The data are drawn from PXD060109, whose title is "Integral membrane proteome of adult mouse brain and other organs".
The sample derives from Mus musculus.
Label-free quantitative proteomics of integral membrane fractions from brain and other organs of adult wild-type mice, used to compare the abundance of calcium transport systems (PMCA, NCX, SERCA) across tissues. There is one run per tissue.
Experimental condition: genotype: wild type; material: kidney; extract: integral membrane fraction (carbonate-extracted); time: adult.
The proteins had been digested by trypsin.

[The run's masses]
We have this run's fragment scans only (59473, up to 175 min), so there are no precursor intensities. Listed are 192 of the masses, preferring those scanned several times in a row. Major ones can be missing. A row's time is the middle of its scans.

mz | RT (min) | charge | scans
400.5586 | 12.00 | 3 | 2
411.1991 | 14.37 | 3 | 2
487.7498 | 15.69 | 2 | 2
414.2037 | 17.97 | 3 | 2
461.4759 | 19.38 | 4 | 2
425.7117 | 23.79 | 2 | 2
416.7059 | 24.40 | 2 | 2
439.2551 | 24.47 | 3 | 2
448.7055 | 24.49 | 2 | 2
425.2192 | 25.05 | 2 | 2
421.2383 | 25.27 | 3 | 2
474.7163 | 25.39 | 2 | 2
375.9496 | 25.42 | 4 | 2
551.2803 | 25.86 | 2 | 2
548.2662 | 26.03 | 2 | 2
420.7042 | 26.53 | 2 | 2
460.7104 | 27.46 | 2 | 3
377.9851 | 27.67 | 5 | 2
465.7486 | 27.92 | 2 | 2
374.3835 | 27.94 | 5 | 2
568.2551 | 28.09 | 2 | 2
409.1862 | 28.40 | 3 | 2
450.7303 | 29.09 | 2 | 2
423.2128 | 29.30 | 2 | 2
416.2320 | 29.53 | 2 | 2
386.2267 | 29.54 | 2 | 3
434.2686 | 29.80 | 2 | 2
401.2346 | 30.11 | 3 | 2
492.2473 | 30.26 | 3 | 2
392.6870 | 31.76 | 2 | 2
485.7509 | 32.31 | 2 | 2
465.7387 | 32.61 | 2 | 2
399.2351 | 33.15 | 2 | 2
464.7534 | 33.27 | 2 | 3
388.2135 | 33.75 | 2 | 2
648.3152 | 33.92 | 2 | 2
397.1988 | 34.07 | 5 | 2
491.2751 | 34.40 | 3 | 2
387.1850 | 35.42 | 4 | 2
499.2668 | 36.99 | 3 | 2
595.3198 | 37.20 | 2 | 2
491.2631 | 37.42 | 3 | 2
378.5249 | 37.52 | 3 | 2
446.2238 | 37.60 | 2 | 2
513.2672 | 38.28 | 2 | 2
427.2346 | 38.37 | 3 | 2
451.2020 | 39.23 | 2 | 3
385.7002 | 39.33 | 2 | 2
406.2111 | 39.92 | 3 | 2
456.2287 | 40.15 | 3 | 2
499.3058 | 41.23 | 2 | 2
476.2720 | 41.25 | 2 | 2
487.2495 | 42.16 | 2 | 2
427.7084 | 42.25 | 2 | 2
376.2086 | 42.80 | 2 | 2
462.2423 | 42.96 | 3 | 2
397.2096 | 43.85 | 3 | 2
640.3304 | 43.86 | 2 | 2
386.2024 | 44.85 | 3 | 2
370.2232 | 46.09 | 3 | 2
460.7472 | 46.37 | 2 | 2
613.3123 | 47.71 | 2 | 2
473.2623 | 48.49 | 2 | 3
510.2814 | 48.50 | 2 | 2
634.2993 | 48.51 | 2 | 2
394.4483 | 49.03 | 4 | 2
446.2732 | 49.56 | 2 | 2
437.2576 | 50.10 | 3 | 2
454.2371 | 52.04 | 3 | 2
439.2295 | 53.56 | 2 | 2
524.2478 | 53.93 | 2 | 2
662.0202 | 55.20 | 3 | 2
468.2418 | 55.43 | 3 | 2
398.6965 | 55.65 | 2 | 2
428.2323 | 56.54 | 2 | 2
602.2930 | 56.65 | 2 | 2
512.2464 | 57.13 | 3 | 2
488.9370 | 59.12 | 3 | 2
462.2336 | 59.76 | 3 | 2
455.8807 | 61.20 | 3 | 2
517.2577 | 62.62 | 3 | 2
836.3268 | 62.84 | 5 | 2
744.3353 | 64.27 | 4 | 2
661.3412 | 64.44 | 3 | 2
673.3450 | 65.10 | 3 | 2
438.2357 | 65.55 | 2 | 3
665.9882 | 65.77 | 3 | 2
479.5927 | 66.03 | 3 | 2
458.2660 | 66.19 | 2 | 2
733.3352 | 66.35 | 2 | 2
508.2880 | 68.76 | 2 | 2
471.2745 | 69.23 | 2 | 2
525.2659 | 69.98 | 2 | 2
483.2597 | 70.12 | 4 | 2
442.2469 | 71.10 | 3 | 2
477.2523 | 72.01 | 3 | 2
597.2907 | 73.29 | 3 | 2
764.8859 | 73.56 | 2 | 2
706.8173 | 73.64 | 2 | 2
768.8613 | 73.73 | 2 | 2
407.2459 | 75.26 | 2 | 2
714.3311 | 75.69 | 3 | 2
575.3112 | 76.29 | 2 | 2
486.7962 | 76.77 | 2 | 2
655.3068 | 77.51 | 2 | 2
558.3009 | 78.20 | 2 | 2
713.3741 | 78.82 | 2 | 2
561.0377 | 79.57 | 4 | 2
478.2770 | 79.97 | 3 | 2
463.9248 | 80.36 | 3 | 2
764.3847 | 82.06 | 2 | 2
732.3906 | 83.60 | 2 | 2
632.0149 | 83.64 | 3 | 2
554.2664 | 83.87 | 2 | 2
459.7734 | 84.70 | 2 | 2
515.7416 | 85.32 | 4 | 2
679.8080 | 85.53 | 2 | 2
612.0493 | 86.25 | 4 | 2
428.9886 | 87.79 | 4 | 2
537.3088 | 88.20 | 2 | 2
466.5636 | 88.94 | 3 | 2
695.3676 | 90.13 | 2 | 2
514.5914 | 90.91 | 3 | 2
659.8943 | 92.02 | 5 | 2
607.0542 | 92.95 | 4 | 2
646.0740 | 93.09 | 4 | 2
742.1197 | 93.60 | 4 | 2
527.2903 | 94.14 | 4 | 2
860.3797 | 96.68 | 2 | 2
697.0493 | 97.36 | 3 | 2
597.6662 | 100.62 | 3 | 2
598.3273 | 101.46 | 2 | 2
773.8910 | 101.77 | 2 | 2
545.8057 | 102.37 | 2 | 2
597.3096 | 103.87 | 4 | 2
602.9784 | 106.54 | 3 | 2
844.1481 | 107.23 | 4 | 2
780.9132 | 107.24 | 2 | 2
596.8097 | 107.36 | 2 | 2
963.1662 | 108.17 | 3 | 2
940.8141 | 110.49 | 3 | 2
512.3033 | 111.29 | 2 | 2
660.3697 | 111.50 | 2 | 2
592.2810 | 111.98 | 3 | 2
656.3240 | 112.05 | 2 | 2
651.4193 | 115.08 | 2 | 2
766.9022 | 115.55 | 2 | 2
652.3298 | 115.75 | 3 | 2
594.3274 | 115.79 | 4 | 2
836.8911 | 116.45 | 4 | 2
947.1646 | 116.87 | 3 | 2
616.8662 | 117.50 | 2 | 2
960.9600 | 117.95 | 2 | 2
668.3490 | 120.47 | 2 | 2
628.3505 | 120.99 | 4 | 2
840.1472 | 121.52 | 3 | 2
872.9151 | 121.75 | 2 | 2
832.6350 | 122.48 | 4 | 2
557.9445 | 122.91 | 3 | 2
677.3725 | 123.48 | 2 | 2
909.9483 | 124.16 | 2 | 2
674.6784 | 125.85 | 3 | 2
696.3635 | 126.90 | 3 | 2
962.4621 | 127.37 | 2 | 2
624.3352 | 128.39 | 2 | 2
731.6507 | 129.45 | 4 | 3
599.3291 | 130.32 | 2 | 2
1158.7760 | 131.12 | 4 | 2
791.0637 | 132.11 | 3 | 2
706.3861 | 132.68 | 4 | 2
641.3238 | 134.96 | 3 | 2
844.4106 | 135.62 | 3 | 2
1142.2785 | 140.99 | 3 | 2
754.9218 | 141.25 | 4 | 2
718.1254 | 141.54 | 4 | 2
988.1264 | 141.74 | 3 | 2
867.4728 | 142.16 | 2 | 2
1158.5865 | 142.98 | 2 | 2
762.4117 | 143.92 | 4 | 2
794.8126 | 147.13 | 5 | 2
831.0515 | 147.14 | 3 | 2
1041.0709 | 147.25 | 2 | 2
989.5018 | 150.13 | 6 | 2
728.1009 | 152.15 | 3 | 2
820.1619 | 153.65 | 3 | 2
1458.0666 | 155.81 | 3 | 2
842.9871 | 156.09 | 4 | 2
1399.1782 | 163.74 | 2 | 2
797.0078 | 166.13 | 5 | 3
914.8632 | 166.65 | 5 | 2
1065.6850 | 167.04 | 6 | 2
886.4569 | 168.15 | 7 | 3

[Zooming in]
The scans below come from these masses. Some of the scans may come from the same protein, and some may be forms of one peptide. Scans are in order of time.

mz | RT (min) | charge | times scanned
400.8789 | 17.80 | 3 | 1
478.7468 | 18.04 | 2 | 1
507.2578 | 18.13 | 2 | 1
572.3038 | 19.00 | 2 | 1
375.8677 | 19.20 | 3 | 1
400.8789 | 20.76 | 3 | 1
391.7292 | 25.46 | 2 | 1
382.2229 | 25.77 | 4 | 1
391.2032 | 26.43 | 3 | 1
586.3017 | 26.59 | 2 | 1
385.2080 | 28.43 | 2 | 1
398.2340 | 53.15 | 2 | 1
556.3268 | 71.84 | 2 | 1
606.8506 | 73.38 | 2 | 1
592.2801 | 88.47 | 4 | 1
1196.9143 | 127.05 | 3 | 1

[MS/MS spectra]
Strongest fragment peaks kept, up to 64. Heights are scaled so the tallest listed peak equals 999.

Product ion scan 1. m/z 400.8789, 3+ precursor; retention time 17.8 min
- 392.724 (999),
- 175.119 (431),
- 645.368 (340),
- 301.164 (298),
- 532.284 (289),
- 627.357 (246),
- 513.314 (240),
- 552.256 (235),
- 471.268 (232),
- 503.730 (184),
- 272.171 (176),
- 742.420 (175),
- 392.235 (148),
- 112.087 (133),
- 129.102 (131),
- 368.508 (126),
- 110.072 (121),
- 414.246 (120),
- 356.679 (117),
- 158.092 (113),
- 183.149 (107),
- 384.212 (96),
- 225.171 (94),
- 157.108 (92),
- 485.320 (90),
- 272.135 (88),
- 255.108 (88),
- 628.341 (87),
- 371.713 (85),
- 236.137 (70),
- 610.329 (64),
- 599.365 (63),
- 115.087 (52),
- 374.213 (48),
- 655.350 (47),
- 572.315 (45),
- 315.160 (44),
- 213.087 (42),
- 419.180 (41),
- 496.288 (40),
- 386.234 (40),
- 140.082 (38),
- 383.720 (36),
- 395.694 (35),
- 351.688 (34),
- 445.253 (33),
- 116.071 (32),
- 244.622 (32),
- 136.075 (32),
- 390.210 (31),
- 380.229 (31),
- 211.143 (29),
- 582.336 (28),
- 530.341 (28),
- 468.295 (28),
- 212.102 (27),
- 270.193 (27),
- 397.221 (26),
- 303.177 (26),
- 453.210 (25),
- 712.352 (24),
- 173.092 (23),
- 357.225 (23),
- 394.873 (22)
Peak labels: nothing assigned
Matches: no peptide assigned

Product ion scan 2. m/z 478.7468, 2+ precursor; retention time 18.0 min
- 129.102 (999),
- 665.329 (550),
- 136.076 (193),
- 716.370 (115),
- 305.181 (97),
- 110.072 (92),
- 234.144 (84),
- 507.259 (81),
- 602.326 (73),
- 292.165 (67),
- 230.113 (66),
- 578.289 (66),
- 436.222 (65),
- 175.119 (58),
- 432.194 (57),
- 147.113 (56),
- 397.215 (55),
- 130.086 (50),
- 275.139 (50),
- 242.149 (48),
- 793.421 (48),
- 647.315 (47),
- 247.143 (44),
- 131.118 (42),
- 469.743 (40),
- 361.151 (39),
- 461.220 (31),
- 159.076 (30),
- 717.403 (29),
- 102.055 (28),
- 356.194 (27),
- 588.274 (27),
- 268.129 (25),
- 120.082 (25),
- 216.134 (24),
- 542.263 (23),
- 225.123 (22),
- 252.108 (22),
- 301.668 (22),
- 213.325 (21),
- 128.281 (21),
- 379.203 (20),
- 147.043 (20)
Peak labels: 147.113 = y1, 234.144 = y2, 305.181 = y3, 436.222 = y4, 507.259 = y5, 578.289 = y6, 665.329 = y7, 793.421 = y8, 397.215 = y8^2, 292.165 = b2, 129.102 = y1-H2O, 130.086 = y1-NH3, 216.134 = y2-H2O, 647.315 = y7-H2O, 275.139 = b2-NH3, 469.743 = parent-H2O^2, 159.076 = int. SA, 230.113 = int. SAA, 361.151 = int. SAAM, 136.076 = immonium Y
Matches:
- YKSAAMASK - 99%

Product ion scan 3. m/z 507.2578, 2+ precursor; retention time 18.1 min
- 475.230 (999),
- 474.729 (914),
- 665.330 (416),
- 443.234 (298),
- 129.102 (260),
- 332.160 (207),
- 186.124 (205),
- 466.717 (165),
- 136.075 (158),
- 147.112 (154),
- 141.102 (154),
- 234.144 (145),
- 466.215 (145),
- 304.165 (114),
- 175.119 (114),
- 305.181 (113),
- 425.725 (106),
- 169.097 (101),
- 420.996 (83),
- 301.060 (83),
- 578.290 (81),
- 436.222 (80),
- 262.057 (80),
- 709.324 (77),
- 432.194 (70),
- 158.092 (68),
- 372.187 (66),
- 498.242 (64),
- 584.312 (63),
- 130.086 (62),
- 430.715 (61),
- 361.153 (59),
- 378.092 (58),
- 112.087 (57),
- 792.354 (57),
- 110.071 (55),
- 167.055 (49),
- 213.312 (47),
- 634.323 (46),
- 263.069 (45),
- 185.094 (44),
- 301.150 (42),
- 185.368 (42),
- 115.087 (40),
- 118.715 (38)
Against scan 2, this peptide measures about 57.02 Da heavier. Recurring here: scan 2's y1, y2, y3 and y7. Moved by the same mass, divided by the ion's charge: that scan's y8^2 to 425.725.
Peak labels: 147.112 = y1, 234.144 = y2, 305.181 = y3, 665.330 = y7, 425.725 = y8^2, 436.222 = b3, 578.290 = b5, 709.324 = b6, 129.102 = y1-H2O, 130.086 = y1-NH3, 332.160 = b2-NH3, 361.153 = int. SAAM, 136.075 = immonium Y
Matches:
- YK[Carbamidomethyl]SAAMASK - 70%
- something unlisted - 30%

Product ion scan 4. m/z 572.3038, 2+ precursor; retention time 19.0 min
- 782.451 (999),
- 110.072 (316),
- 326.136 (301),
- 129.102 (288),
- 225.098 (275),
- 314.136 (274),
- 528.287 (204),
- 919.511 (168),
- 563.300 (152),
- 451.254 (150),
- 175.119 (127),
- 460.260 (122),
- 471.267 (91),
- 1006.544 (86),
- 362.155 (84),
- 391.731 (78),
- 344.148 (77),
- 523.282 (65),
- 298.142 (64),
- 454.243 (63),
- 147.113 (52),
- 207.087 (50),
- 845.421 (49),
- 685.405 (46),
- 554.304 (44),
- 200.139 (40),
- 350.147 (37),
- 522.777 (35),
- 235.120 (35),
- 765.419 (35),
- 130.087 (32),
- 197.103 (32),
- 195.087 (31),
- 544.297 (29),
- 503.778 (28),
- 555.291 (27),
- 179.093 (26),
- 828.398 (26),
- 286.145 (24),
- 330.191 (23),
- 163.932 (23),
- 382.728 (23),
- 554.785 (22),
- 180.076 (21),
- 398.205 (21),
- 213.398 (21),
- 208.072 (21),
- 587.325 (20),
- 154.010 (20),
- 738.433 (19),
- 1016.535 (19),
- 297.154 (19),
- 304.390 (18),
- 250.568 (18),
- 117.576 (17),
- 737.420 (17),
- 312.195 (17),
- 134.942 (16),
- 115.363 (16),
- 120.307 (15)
Peak labels: 175.119 = y1, 471.267 = y4, 685.405 = y6, 782.451 = y7, 391.731 = y7^2, 919.511 = y8, 460.260 = y8^2, 1006.544 = y9, 503.778 = y9^2, 225.098 = b2, 362.155 = b3, 454.243 = y4-NH3, 554.304 = y5-H2O, 555.291 = y5-NH3, 765.419 = y7-NH3, 382.728 = y7-H2O^2, 451.254 = y8-H2O^2, 207.087 = b2-H2O, 344.148 = b3-H2O, 197.103 = a2, 563.300 = parent-H2O^2, 235.120 = int. HP, 297.154 = int. PAQ, 398.205 = int. TPAQ, 110.072 = immonium H
Matches:
- HSHPLTPAQR - 99%

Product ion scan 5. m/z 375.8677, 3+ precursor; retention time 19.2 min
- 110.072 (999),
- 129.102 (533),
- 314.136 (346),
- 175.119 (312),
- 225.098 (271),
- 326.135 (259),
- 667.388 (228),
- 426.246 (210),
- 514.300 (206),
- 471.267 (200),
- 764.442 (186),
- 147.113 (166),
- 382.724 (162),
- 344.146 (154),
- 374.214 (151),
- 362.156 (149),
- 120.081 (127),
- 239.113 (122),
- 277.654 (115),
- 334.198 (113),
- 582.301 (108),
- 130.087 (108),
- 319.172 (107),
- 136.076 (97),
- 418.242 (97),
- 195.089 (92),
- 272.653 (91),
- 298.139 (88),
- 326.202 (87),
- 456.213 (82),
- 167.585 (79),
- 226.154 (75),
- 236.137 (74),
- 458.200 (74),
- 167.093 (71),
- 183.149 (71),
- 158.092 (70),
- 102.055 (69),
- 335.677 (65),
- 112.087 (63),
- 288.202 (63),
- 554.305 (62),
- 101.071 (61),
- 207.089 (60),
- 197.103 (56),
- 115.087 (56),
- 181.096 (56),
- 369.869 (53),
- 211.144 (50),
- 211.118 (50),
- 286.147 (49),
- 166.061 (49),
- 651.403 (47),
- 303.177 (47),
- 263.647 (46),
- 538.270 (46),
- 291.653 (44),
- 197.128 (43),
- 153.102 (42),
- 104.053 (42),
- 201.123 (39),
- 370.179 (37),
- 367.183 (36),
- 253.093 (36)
Compared with scan 4, the neutral mass is about 18.01 Da lighter. The peaks in common include scan 4's b2, b3, y1 and y4. Shifted by that mass, divided by the ion's charge: scan 4's y6 to 667.388, y7 to 764.442, y7^2 to 382.724.
Peak labels: 175.119 = y1, 303.177 = y2, 374.214 = y3, 471.267 = y4, 236.137 = y4^2, 554.305 = y5, 277.654 = y5^2, 667.388 = y6, 334.198 = y6^2, 764.442 = y7, 382.724 = y7^2, 225.098 = b2, 362.156 = b3, 158.092 = y1-NH3, 286.147 = y2-NH3, 207.089 = b2-H2O, 344.146 = b3-H2O, 197.103 = a2, 369.869 = parent-H2O^3, 153.102 = int. T[Dehydrated]P-CO, 181.096 = int. T[Dehydrated]P, 183.149 = int. PL-CO, 197.128 = int. LT[Dehydrated], 211.144 = int. PL, 101.071 = immonium Q, 110.072 = immonium H, 112.087 = immonium R-NH3
Matches:
- HSHPLT[Dehydrated]PAQR - 90%

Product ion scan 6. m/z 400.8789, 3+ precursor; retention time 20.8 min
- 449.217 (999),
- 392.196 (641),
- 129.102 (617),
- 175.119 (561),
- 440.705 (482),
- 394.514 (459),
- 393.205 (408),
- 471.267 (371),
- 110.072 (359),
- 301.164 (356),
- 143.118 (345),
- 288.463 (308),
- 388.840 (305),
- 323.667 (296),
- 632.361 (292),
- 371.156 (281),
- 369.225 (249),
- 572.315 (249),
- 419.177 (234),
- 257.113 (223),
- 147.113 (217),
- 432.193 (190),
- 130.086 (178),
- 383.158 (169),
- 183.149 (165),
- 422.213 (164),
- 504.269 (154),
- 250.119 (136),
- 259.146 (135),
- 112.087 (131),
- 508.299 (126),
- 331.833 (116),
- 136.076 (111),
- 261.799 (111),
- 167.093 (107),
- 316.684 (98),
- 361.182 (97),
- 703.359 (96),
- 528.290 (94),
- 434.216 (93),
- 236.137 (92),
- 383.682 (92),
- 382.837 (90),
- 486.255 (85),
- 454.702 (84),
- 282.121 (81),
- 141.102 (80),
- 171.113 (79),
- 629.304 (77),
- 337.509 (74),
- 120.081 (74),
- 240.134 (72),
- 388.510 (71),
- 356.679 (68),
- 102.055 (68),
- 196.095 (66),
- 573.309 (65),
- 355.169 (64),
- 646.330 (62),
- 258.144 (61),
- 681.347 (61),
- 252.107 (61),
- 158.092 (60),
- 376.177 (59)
Relative to scan 4, this peptide measures about 57.02 Da heavier. Recurring here: scan 4's y1 and y4. Moved by the same mass: scan 4's b2 to 282.121, b3 to 419.177.
Peak labels: 175.119 = y1, 471.267 = y4, 236.137 = y4^2, 572.315 = y5, 282.121 = b2, 419.177 = b3, 158.092 = y1-NH3, 356.679 = b6-H2O^2, 167.093 = a1, 110.072 = immonium H, 112.087 = immonium R-NH3
Matches:
- H[Carbamidomethyl]SHPLTPAQR - 50%
- HSH[Carbamidomethyl]PLTPAQR - 5%
- something unlisted - 45%
These differ only in where the modification sits.

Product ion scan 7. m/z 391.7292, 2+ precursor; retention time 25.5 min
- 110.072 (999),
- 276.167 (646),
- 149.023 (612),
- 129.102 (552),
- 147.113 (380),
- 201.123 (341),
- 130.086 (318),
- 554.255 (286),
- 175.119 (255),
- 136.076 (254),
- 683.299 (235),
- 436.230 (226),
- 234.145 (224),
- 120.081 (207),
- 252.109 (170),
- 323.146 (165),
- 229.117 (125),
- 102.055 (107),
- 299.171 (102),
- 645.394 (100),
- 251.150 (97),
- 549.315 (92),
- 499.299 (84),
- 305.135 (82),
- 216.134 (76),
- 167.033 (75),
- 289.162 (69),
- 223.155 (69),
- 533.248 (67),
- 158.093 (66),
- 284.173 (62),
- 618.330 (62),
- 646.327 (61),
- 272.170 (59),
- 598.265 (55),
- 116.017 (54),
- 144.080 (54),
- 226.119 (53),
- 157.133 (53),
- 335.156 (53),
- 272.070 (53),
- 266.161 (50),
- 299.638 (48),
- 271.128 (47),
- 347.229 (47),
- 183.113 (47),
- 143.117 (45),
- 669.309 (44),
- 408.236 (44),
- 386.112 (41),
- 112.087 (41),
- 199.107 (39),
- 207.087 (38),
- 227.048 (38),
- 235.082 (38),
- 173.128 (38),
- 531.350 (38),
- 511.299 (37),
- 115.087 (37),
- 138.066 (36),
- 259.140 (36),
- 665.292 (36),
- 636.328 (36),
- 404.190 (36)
Peak labels: 147.113 = y1, 234.145 = y2, 347.229 = y3, 531.350 = y5, 645.394 = y6, 252.109 = b2, 323.146 = b3, 436.230 = b4, 549.315 = b5, 129.102 = y1-H2O, 130.086 = y1-NH3, 216.134 = y2-H2O, 235.082 = b2-NH3, 305.135 = b3-H2O, 618.330 = b6-H2O, 408.236 = a4, 299.171 = int. NAL, 110.072 = immonium H
Matches:
- HNALLSK - 99%

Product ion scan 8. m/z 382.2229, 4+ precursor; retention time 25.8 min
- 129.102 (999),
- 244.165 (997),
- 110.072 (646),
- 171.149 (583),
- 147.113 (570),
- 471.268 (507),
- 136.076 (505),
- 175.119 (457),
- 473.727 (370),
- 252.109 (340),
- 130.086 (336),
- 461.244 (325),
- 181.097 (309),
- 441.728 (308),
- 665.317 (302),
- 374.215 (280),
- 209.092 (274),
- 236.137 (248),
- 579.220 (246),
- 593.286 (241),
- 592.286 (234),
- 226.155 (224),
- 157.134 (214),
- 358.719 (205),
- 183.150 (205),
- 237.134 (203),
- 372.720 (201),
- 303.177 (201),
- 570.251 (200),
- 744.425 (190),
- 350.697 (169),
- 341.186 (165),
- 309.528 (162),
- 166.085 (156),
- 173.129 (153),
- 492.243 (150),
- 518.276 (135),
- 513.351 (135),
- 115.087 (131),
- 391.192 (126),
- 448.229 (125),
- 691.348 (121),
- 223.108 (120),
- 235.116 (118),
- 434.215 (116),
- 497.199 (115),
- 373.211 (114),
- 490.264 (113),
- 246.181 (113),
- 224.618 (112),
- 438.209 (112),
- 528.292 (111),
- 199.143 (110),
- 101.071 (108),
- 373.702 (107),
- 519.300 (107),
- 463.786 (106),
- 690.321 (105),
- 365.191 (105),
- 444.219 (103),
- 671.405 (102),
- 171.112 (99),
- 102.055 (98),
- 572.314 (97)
Against scan 4, this peptide measures about 382.27 Da heavier. Recurring here: that scan's y1 and y4. Shifted by that mass: scan 4's b3 to 744.425 (b6 here).
Peak labels: 175.119 = y1, 303.177 = y2, 374.215 = y3, 471.268 = y4, 236.137 = y4^2, 572.314 = y5, 744.425 = b6, 372.720 = b6^2, 519.300 = b9-H2O^2, 101.071 = immonium Q, 110.072 = immonium H
Matches:
- IIRHSHPLTPAQR - 99%

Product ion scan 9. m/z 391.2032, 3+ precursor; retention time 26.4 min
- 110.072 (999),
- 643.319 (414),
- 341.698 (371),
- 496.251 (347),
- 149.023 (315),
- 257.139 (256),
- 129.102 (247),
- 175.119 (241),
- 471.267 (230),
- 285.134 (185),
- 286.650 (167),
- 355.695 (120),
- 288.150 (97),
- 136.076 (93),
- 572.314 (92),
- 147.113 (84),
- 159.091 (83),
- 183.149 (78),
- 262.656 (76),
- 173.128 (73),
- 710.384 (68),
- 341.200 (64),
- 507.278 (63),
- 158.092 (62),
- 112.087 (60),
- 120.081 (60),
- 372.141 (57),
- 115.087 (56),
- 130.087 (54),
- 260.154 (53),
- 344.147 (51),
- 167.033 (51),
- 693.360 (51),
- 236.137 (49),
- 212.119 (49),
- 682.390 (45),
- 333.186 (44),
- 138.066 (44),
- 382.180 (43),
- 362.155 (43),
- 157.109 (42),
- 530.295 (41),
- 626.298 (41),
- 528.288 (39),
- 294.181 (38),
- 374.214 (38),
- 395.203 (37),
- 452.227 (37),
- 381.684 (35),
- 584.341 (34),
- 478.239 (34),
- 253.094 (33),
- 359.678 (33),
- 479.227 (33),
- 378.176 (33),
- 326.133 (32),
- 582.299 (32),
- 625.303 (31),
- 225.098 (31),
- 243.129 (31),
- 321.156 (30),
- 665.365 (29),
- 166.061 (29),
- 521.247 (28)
Peak labels: 175.119 = y1, 374.214 = y3, 471.267 = y4, 236.137 = y4^2, 225.098 = b2, 362.155 = b3, 286.650 = b5^2, 157.109 = y1-H2O, 158.092 = y1-NH3, 582.299 = y5-H2O, 344.147 = b3-H2O, 110.072 = immonium H, 112.087 = immonium R-NH3
Matches:
- HSHPLT[Formyl]PAQR - 40%
- [Formyl]-HSHPLTPAQR - 10%
- something unlisted - 50%
These differ only in where the modification sits.

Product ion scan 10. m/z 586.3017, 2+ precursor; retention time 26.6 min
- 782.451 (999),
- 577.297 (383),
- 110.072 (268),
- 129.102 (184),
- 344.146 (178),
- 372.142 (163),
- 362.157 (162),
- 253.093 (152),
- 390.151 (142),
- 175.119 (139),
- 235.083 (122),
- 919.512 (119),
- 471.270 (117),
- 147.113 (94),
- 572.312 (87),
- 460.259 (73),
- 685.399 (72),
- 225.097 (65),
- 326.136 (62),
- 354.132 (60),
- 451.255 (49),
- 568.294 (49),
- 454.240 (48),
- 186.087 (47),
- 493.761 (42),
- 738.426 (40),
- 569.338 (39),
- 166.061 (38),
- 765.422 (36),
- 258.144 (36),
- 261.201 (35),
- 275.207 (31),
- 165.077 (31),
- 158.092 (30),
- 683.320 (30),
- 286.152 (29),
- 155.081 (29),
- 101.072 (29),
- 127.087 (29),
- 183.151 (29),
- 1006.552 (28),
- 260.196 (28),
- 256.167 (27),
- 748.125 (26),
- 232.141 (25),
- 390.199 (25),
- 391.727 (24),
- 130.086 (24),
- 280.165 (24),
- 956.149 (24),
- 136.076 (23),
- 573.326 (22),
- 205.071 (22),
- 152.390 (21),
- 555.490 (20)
Relative to scan 4, the neutral mass is about 28.00 Da heavier. The peaks in common include that scan's y1, y4, y6, y7, y7^2, y8, y8^2 and y9. Moved by the same mass: that scan's b2 to 253.093, b3 to 390.151.
Peak labels: 175.119 = y1, 471.270 = y4, 572.312 = y5, 685.399 = y6, 782.451 = y7, 391.727 = y7^2, 919.512 = y8, 460.259 = y8^2, 1006.552 = y9, 166.061 = b1, 253.093 = b2, 390.151 = b3, 158.092 = y1-NH3, 286.152 = y2-NH3, 454.240 = y4-NH3, 765.422 = y7-NH3, 451.255 = y8-H2O^2, 235.083 = b2-H2O, 372.142 = b3-H2O, 683.320 = b6-H2O, 225.097 = a2, 362.157 = a3, 577.297 = parent-H2O^2, 101.072 = immonium Q, 110.072 = immonium H
Matches:
- [Formyl]-HSHPLTPAQR - 90%

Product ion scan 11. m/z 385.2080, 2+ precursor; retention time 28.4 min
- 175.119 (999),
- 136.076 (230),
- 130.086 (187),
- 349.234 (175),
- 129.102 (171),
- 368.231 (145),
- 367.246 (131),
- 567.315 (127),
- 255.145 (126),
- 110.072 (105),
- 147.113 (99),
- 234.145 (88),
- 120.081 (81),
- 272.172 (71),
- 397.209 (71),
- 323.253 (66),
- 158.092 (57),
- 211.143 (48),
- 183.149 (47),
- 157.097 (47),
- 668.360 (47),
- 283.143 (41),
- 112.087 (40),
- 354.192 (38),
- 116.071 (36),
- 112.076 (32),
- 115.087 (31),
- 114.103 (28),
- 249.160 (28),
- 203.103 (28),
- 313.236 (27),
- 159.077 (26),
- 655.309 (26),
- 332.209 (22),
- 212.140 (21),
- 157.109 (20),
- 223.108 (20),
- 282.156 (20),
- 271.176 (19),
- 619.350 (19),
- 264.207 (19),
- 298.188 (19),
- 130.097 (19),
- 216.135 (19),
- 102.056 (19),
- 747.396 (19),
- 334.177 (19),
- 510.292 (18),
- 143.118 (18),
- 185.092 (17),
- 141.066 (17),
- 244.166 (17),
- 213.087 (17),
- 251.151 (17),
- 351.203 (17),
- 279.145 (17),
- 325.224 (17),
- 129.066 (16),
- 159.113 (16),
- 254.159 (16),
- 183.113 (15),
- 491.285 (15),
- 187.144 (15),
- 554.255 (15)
Peak labels: 147.113 = y1, 234.145 = y2, 397.209 = y3, 510.292 = y4, 567.315 = y5, 668.360 = y6, 203.103 = b2, 129.102 = y1-H2O, 130.086 = y1-NH3, 216.135 = y2-H2O, 185.092 = b2-H2O, 334.177 = int. GLY, 136.076 = immonium Y
Matches:
- TTGLYSK - 99%

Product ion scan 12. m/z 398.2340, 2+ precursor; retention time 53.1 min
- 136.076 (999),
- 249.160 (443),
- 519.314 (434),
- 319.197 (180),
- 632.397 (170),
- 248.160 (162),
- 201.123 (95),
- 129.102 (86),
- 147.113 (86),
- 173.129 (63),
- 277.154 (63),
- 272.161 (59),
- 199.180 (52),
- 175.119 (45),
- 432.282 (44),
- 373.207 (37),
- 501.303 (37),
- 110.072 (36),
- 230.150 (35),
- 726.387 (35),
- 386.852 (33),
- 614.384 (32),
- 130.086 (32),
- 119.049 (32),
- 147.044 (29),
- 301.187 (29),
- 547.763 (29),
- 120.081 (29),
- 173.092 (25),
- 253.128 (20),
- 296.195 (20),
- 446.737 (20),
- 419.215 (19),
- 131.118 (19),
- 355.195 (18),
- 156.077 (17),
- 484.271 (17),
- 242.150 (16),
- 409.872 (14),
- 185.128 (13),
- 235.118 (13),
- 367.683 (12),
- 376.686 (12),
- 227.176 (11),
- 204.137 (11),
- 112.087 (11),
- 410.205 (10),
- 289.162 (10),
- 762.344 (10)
Peak labels: 147.113 = y1, 248.160 = y2, 319.197 = y3, 432.282 = y4, 519.314 = y5, 632.397 = y6, 277.154 = b2, 129.102 = y1-H2O, 130.086 = y1-NH3, 230.150 = y2-H2O, 301.187 = y3-H2O, 501.303 = y5-H2O, 614.384 = y6-H2O, 249.160 = a2, 173.092 = int. AT, 173.129 = int. LS-CO, 185.128 = int. IA, 201.123 = int. LS, 272.161 = int. SIA, 373.207 = int. SIAT, 136.076 = immonium Y
Matches:
- YLSIATK - 99%

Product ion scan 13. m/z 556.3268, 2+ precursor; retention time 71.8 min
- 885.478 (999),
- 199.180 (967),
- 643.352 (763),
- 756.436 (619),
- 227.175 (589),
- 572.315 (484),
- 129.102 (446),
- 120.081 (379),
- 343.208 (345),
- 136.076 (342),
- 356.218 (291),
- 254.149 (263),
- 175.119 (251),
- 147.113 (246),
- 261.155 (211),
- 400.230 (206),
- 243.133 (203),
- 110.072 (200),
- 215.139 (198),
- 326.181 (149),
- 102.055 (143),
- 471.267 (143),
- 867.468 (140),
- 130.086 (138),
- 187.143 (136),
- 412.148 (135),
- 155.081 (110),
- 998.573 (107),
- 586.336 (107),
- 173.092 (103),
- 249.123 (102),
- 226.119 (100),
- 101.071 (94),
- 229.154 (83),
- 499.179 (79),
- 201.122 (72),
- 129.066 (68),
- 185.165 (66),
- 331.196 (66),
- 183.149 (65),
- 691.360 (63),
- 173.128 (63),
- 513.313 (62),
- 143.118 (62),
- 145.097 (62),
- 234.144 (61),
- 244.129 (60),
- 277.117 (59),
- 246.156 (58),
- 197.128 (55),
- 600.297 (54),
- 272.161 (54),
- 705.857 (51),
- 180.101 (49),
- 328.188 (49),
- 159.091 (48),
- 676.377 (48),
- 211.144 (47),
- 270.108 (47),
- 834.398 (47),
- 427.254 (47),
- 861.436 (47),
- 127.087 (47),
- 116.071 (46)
Peak labels: 175.119 = y1, 246.156 = y2, 343.208 = y3, 471.267 = y4, 572.315 = y5, 643.352 = y6, 756.436 = y7, 885.478 = y8, 227.175 = b2, 356.218 = b3, 326.181 = y3-NH3, 867.468 = y8-H2O, 199.180 = a2, 145.097 = int. AT-CO, 155.081 = int. AT-H2O, 173.092 = int. AT, 215.139 = int. LE-CO, 226.119 = int. QP, 243.133 = int. LE, 427.254 = int. LELA, 101.071 = immonium Q, 102.055 = immonium E
Matches:
- LLELATQPAR - 99%

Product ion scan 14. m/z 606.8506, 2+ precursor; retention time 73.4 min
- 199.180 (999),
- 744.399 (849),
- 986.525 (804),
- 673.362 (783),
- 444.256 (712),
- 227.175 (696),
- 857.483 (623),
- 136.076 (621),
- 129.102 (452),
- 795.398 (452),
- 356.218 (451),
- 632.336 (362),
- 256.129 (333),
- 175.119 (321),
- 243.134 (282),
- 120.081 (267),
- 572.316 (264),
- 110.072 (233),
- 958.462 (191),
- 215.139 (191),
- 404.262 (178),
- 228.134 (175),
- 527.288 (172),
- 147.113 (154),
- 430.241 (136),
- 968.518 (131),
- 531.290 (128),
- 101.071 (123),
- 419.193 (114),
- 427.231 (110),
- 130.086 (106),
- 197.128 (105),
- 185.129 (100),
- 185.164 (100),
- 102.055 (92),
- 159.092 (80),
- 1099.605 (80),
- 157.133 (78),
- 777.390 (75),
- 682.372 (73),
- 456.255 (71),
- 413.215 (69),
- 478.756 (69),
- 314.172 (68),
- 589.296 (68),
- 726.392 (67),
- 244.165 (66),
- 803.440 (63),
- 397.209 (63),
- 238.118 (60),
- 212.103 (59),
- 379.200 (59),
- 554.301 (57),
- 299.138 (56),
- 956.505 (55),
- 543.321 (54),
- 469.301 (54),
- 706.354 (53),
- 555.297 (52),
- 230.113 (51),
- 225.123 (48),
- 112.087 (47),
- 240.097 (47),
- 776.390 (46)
Compared with scan 13, the neutral mass is about 101.05 Da heavier. Shared peaks include scan 13's b2 and b3. Moved by the same mass: that scan's y3 to 444.256 (y4 here), y4 to 572.316 (y5 here), y5 to 673.362 (y6 here), y6 to 744.399 (y7 here), y7 to 857.483 (y8 here).
Peak labels: 444.256 = y4, 572.316 = y5, 673.362 = y6, 744.399 = y7, 857.483 = y8, 986.525 = y9, 1099.605 = y10, 227.175 = b2, 356.218 = b3, 469.301 = b4, 102.055 = y1-H2O, 427.231 = y4-NH3, 554.301 = y5-H2O, 726.392 = y7-H2O, 968.518 = y9-H2O, 199.180 = a2, 157.133 = int. LA-CO, 185.129 = int. LA, 212.103 = int. TQ-H2O, 215.139 = int. LE-CO, 225.123 = int. LE-H2O, 230.113 = int. TQ, 243.134 = int. LE, 314.172 = int. ELA, 101.071 = immonium Q, 112.087 = immonium R-NH3
Matches:
- LLELATQPART - 99%

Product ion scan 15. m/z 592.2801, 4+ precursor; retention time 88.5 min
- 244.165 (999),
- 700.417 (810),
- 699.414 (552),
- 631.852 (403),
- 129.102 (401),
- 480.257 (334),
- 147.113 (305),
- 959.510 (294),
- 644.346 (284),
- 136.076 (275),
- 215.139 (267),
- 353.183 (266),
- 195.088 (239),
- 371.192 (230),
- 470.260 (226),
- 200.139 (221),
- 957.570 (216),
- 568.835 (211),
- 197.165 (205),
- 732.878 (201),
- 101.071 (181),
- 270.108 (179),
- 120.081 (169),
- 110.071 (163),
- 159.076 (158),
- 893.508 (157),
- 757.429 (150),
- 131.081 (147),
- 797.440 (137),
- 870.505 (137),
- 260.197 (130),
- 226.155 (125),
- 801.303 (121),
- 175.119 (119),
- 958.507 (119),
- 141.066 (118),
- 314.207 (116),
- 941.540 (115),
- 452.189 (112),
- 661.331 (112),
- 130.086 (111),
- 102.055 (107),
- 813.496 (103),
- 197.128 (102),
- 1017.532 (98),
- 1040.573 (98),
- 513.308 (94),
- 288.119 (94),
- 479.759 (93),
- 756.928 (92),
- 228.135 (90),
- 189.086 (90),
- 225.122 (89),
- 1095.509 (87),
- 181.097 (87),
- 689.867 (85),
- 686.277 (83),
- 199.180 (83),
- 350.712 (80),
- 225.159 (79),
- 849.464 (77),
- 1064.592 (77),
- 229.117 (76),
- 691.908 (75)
Peak labels: 147.113 = y1, 260.197 = y2, 849.464 = y7, 1064.592 = y9, 631.852 = y11^2, 732.878 = y13^2, 195.088 = b2, 686.277 = b7, 801.303 = b8, 129.102 = y1-H2O, 130.086 = y1-NH3, 452.189 = b5-H2O, 102.055 = immonium E, 110.071 = immonium H, 120.081 = immonium F
Matches:
- GHSTSTDDTSDPTSKEFEALIK - 90%
Probable second peptide in the scan: KGM[Oxidation]NTLVGYDLVPEPK (3+), giving 244.165 = y2, 470.260 = y4, 661.331 = b6, 797.440 = y7, 1095.509 = b10

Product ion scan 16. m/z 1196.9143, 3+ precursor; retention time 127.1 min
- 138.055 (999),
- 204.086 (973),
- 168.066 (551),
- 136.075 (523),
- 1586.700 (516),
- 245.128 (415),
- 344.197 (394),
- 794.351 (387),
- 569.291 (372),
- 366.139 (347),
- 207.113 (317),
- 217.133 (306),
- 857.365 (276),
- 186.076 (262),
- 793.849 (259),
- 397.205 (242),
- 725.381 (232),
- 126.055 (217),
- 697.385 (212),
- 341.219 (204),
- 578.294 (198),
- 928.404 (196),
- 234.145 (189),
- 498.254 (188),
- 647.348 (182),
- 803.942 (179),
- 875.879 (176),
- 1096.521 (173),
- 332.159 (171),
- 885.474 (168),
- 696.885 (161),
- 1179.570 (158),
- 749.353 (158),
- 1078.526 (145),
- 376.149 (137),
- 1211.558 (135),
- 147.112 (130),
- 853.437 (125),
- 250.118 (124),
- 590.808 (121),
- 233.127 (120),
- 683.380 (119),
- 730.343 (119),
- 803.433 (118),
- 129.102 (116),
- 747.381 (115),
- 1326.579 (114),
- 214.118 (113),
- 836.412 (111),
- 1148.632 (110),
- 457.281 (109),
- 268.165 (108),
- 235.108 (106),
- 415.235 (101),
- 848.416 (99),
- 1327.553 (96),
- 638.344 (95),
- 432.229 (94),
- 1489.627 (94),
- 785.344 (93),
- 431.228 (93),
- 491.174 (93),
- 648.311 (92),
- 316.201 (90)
Peak labels: 147.112 = y1, 234.145 = y2, 397.205 = y3, 498.254 = y4, 569.291 = y5, 725.381 = y7, 853.437 = y8, 1096.521 = y10, 1211.558 = y11, 1326.579 = y12, 1489.627 = y13, 1586.700 = y14, 793.849 = y14^2, 235.108 = b2, 332.159 = b3, 578.294 = b5, 129.102 = y1-H2O, 836.412 = y8-NH3, 1078.526 = y10-H2O, 785.344 = y14-NH3^2, 207.113 = a2, 344.197 = int. PFV, 376.149 = int. PYD, 457.281 = int. PFVL, 491.174 = int. PYDD, 136.075 = immonium Y, 794.351 = y14^2 M+1
Matches:
- AYPFVLSANLHGGSLVVNYPYDDNEQGVATYSK - 90%

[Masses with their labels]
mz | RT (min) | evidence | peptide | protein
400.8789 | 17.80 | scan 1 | unknown | -
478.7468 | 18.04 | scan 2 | YKSAAMASK | Ugt3a2
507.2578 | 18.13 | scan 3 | YK[Carbamidomethyl]SAAMASK (uncertain) | Ugt3a2, if the peptide is right
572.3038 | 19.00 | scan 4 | HSHPLTPAQR | Ugt3a2
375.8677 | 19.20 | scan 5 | HSHPLT[Dehydrated]PAQR | Ugt3a2
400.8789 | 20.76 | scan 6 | H[Carbamidomethyl]SHPLTPAQR (uncertain) | Ugt3a2, if the peptide is right
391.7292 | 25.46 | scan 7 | HNALLSK | Tmem192
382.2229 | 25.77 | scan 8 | IIRHSHPLTPAQR | Ugt3a2
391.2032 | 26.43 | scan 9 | HSHPLT[Formyl]PAQR (only a guess) | Ugt3a2, if the peptide is right
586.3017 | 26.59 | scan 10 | [Formyl]-HSHPLTPAQR | Ugt3a2
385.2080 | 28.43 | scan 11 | TTGLYSK | Cpd
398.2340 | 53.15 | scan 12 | YLSIATK | Ugt3a2
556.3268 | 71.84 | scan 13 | LLELATQPAR | Tmem192
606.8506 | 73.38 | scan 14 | LLELATQPART | Tmem192
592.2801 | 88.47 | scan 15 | GHSTSTDDTSDPTSKEFEALIK | Cpd
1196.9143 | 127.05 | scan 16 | AYPFVLSANLHGGSLVVNYPYDDNEQGVATYSK | Cpd

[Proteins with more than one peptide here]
- Scans 2, 4, 5, 8, 10 and 12: 4 peptides of UDP-glucuronosyltransferase 3A2 (Ugt3a2, Q8JZZ0). These scans cover residues 433-454 and 513-519 of its 523 residues. Scans 3, 6 and 9 may belong here too.
- Scans 7, 13 and 14: 3 peptides of Transmembrane protein 192 (Tmem192, Q9CXT7). These scans cover residues 248-254 and 256-266 of its 266 residues.
- Scans 11, 15 and 16: 3 peptides of Carboxypeptidase D (Cpd, O89001). These scans cover residues 274-280, 660-692 and 885-906 of its 1377 residues.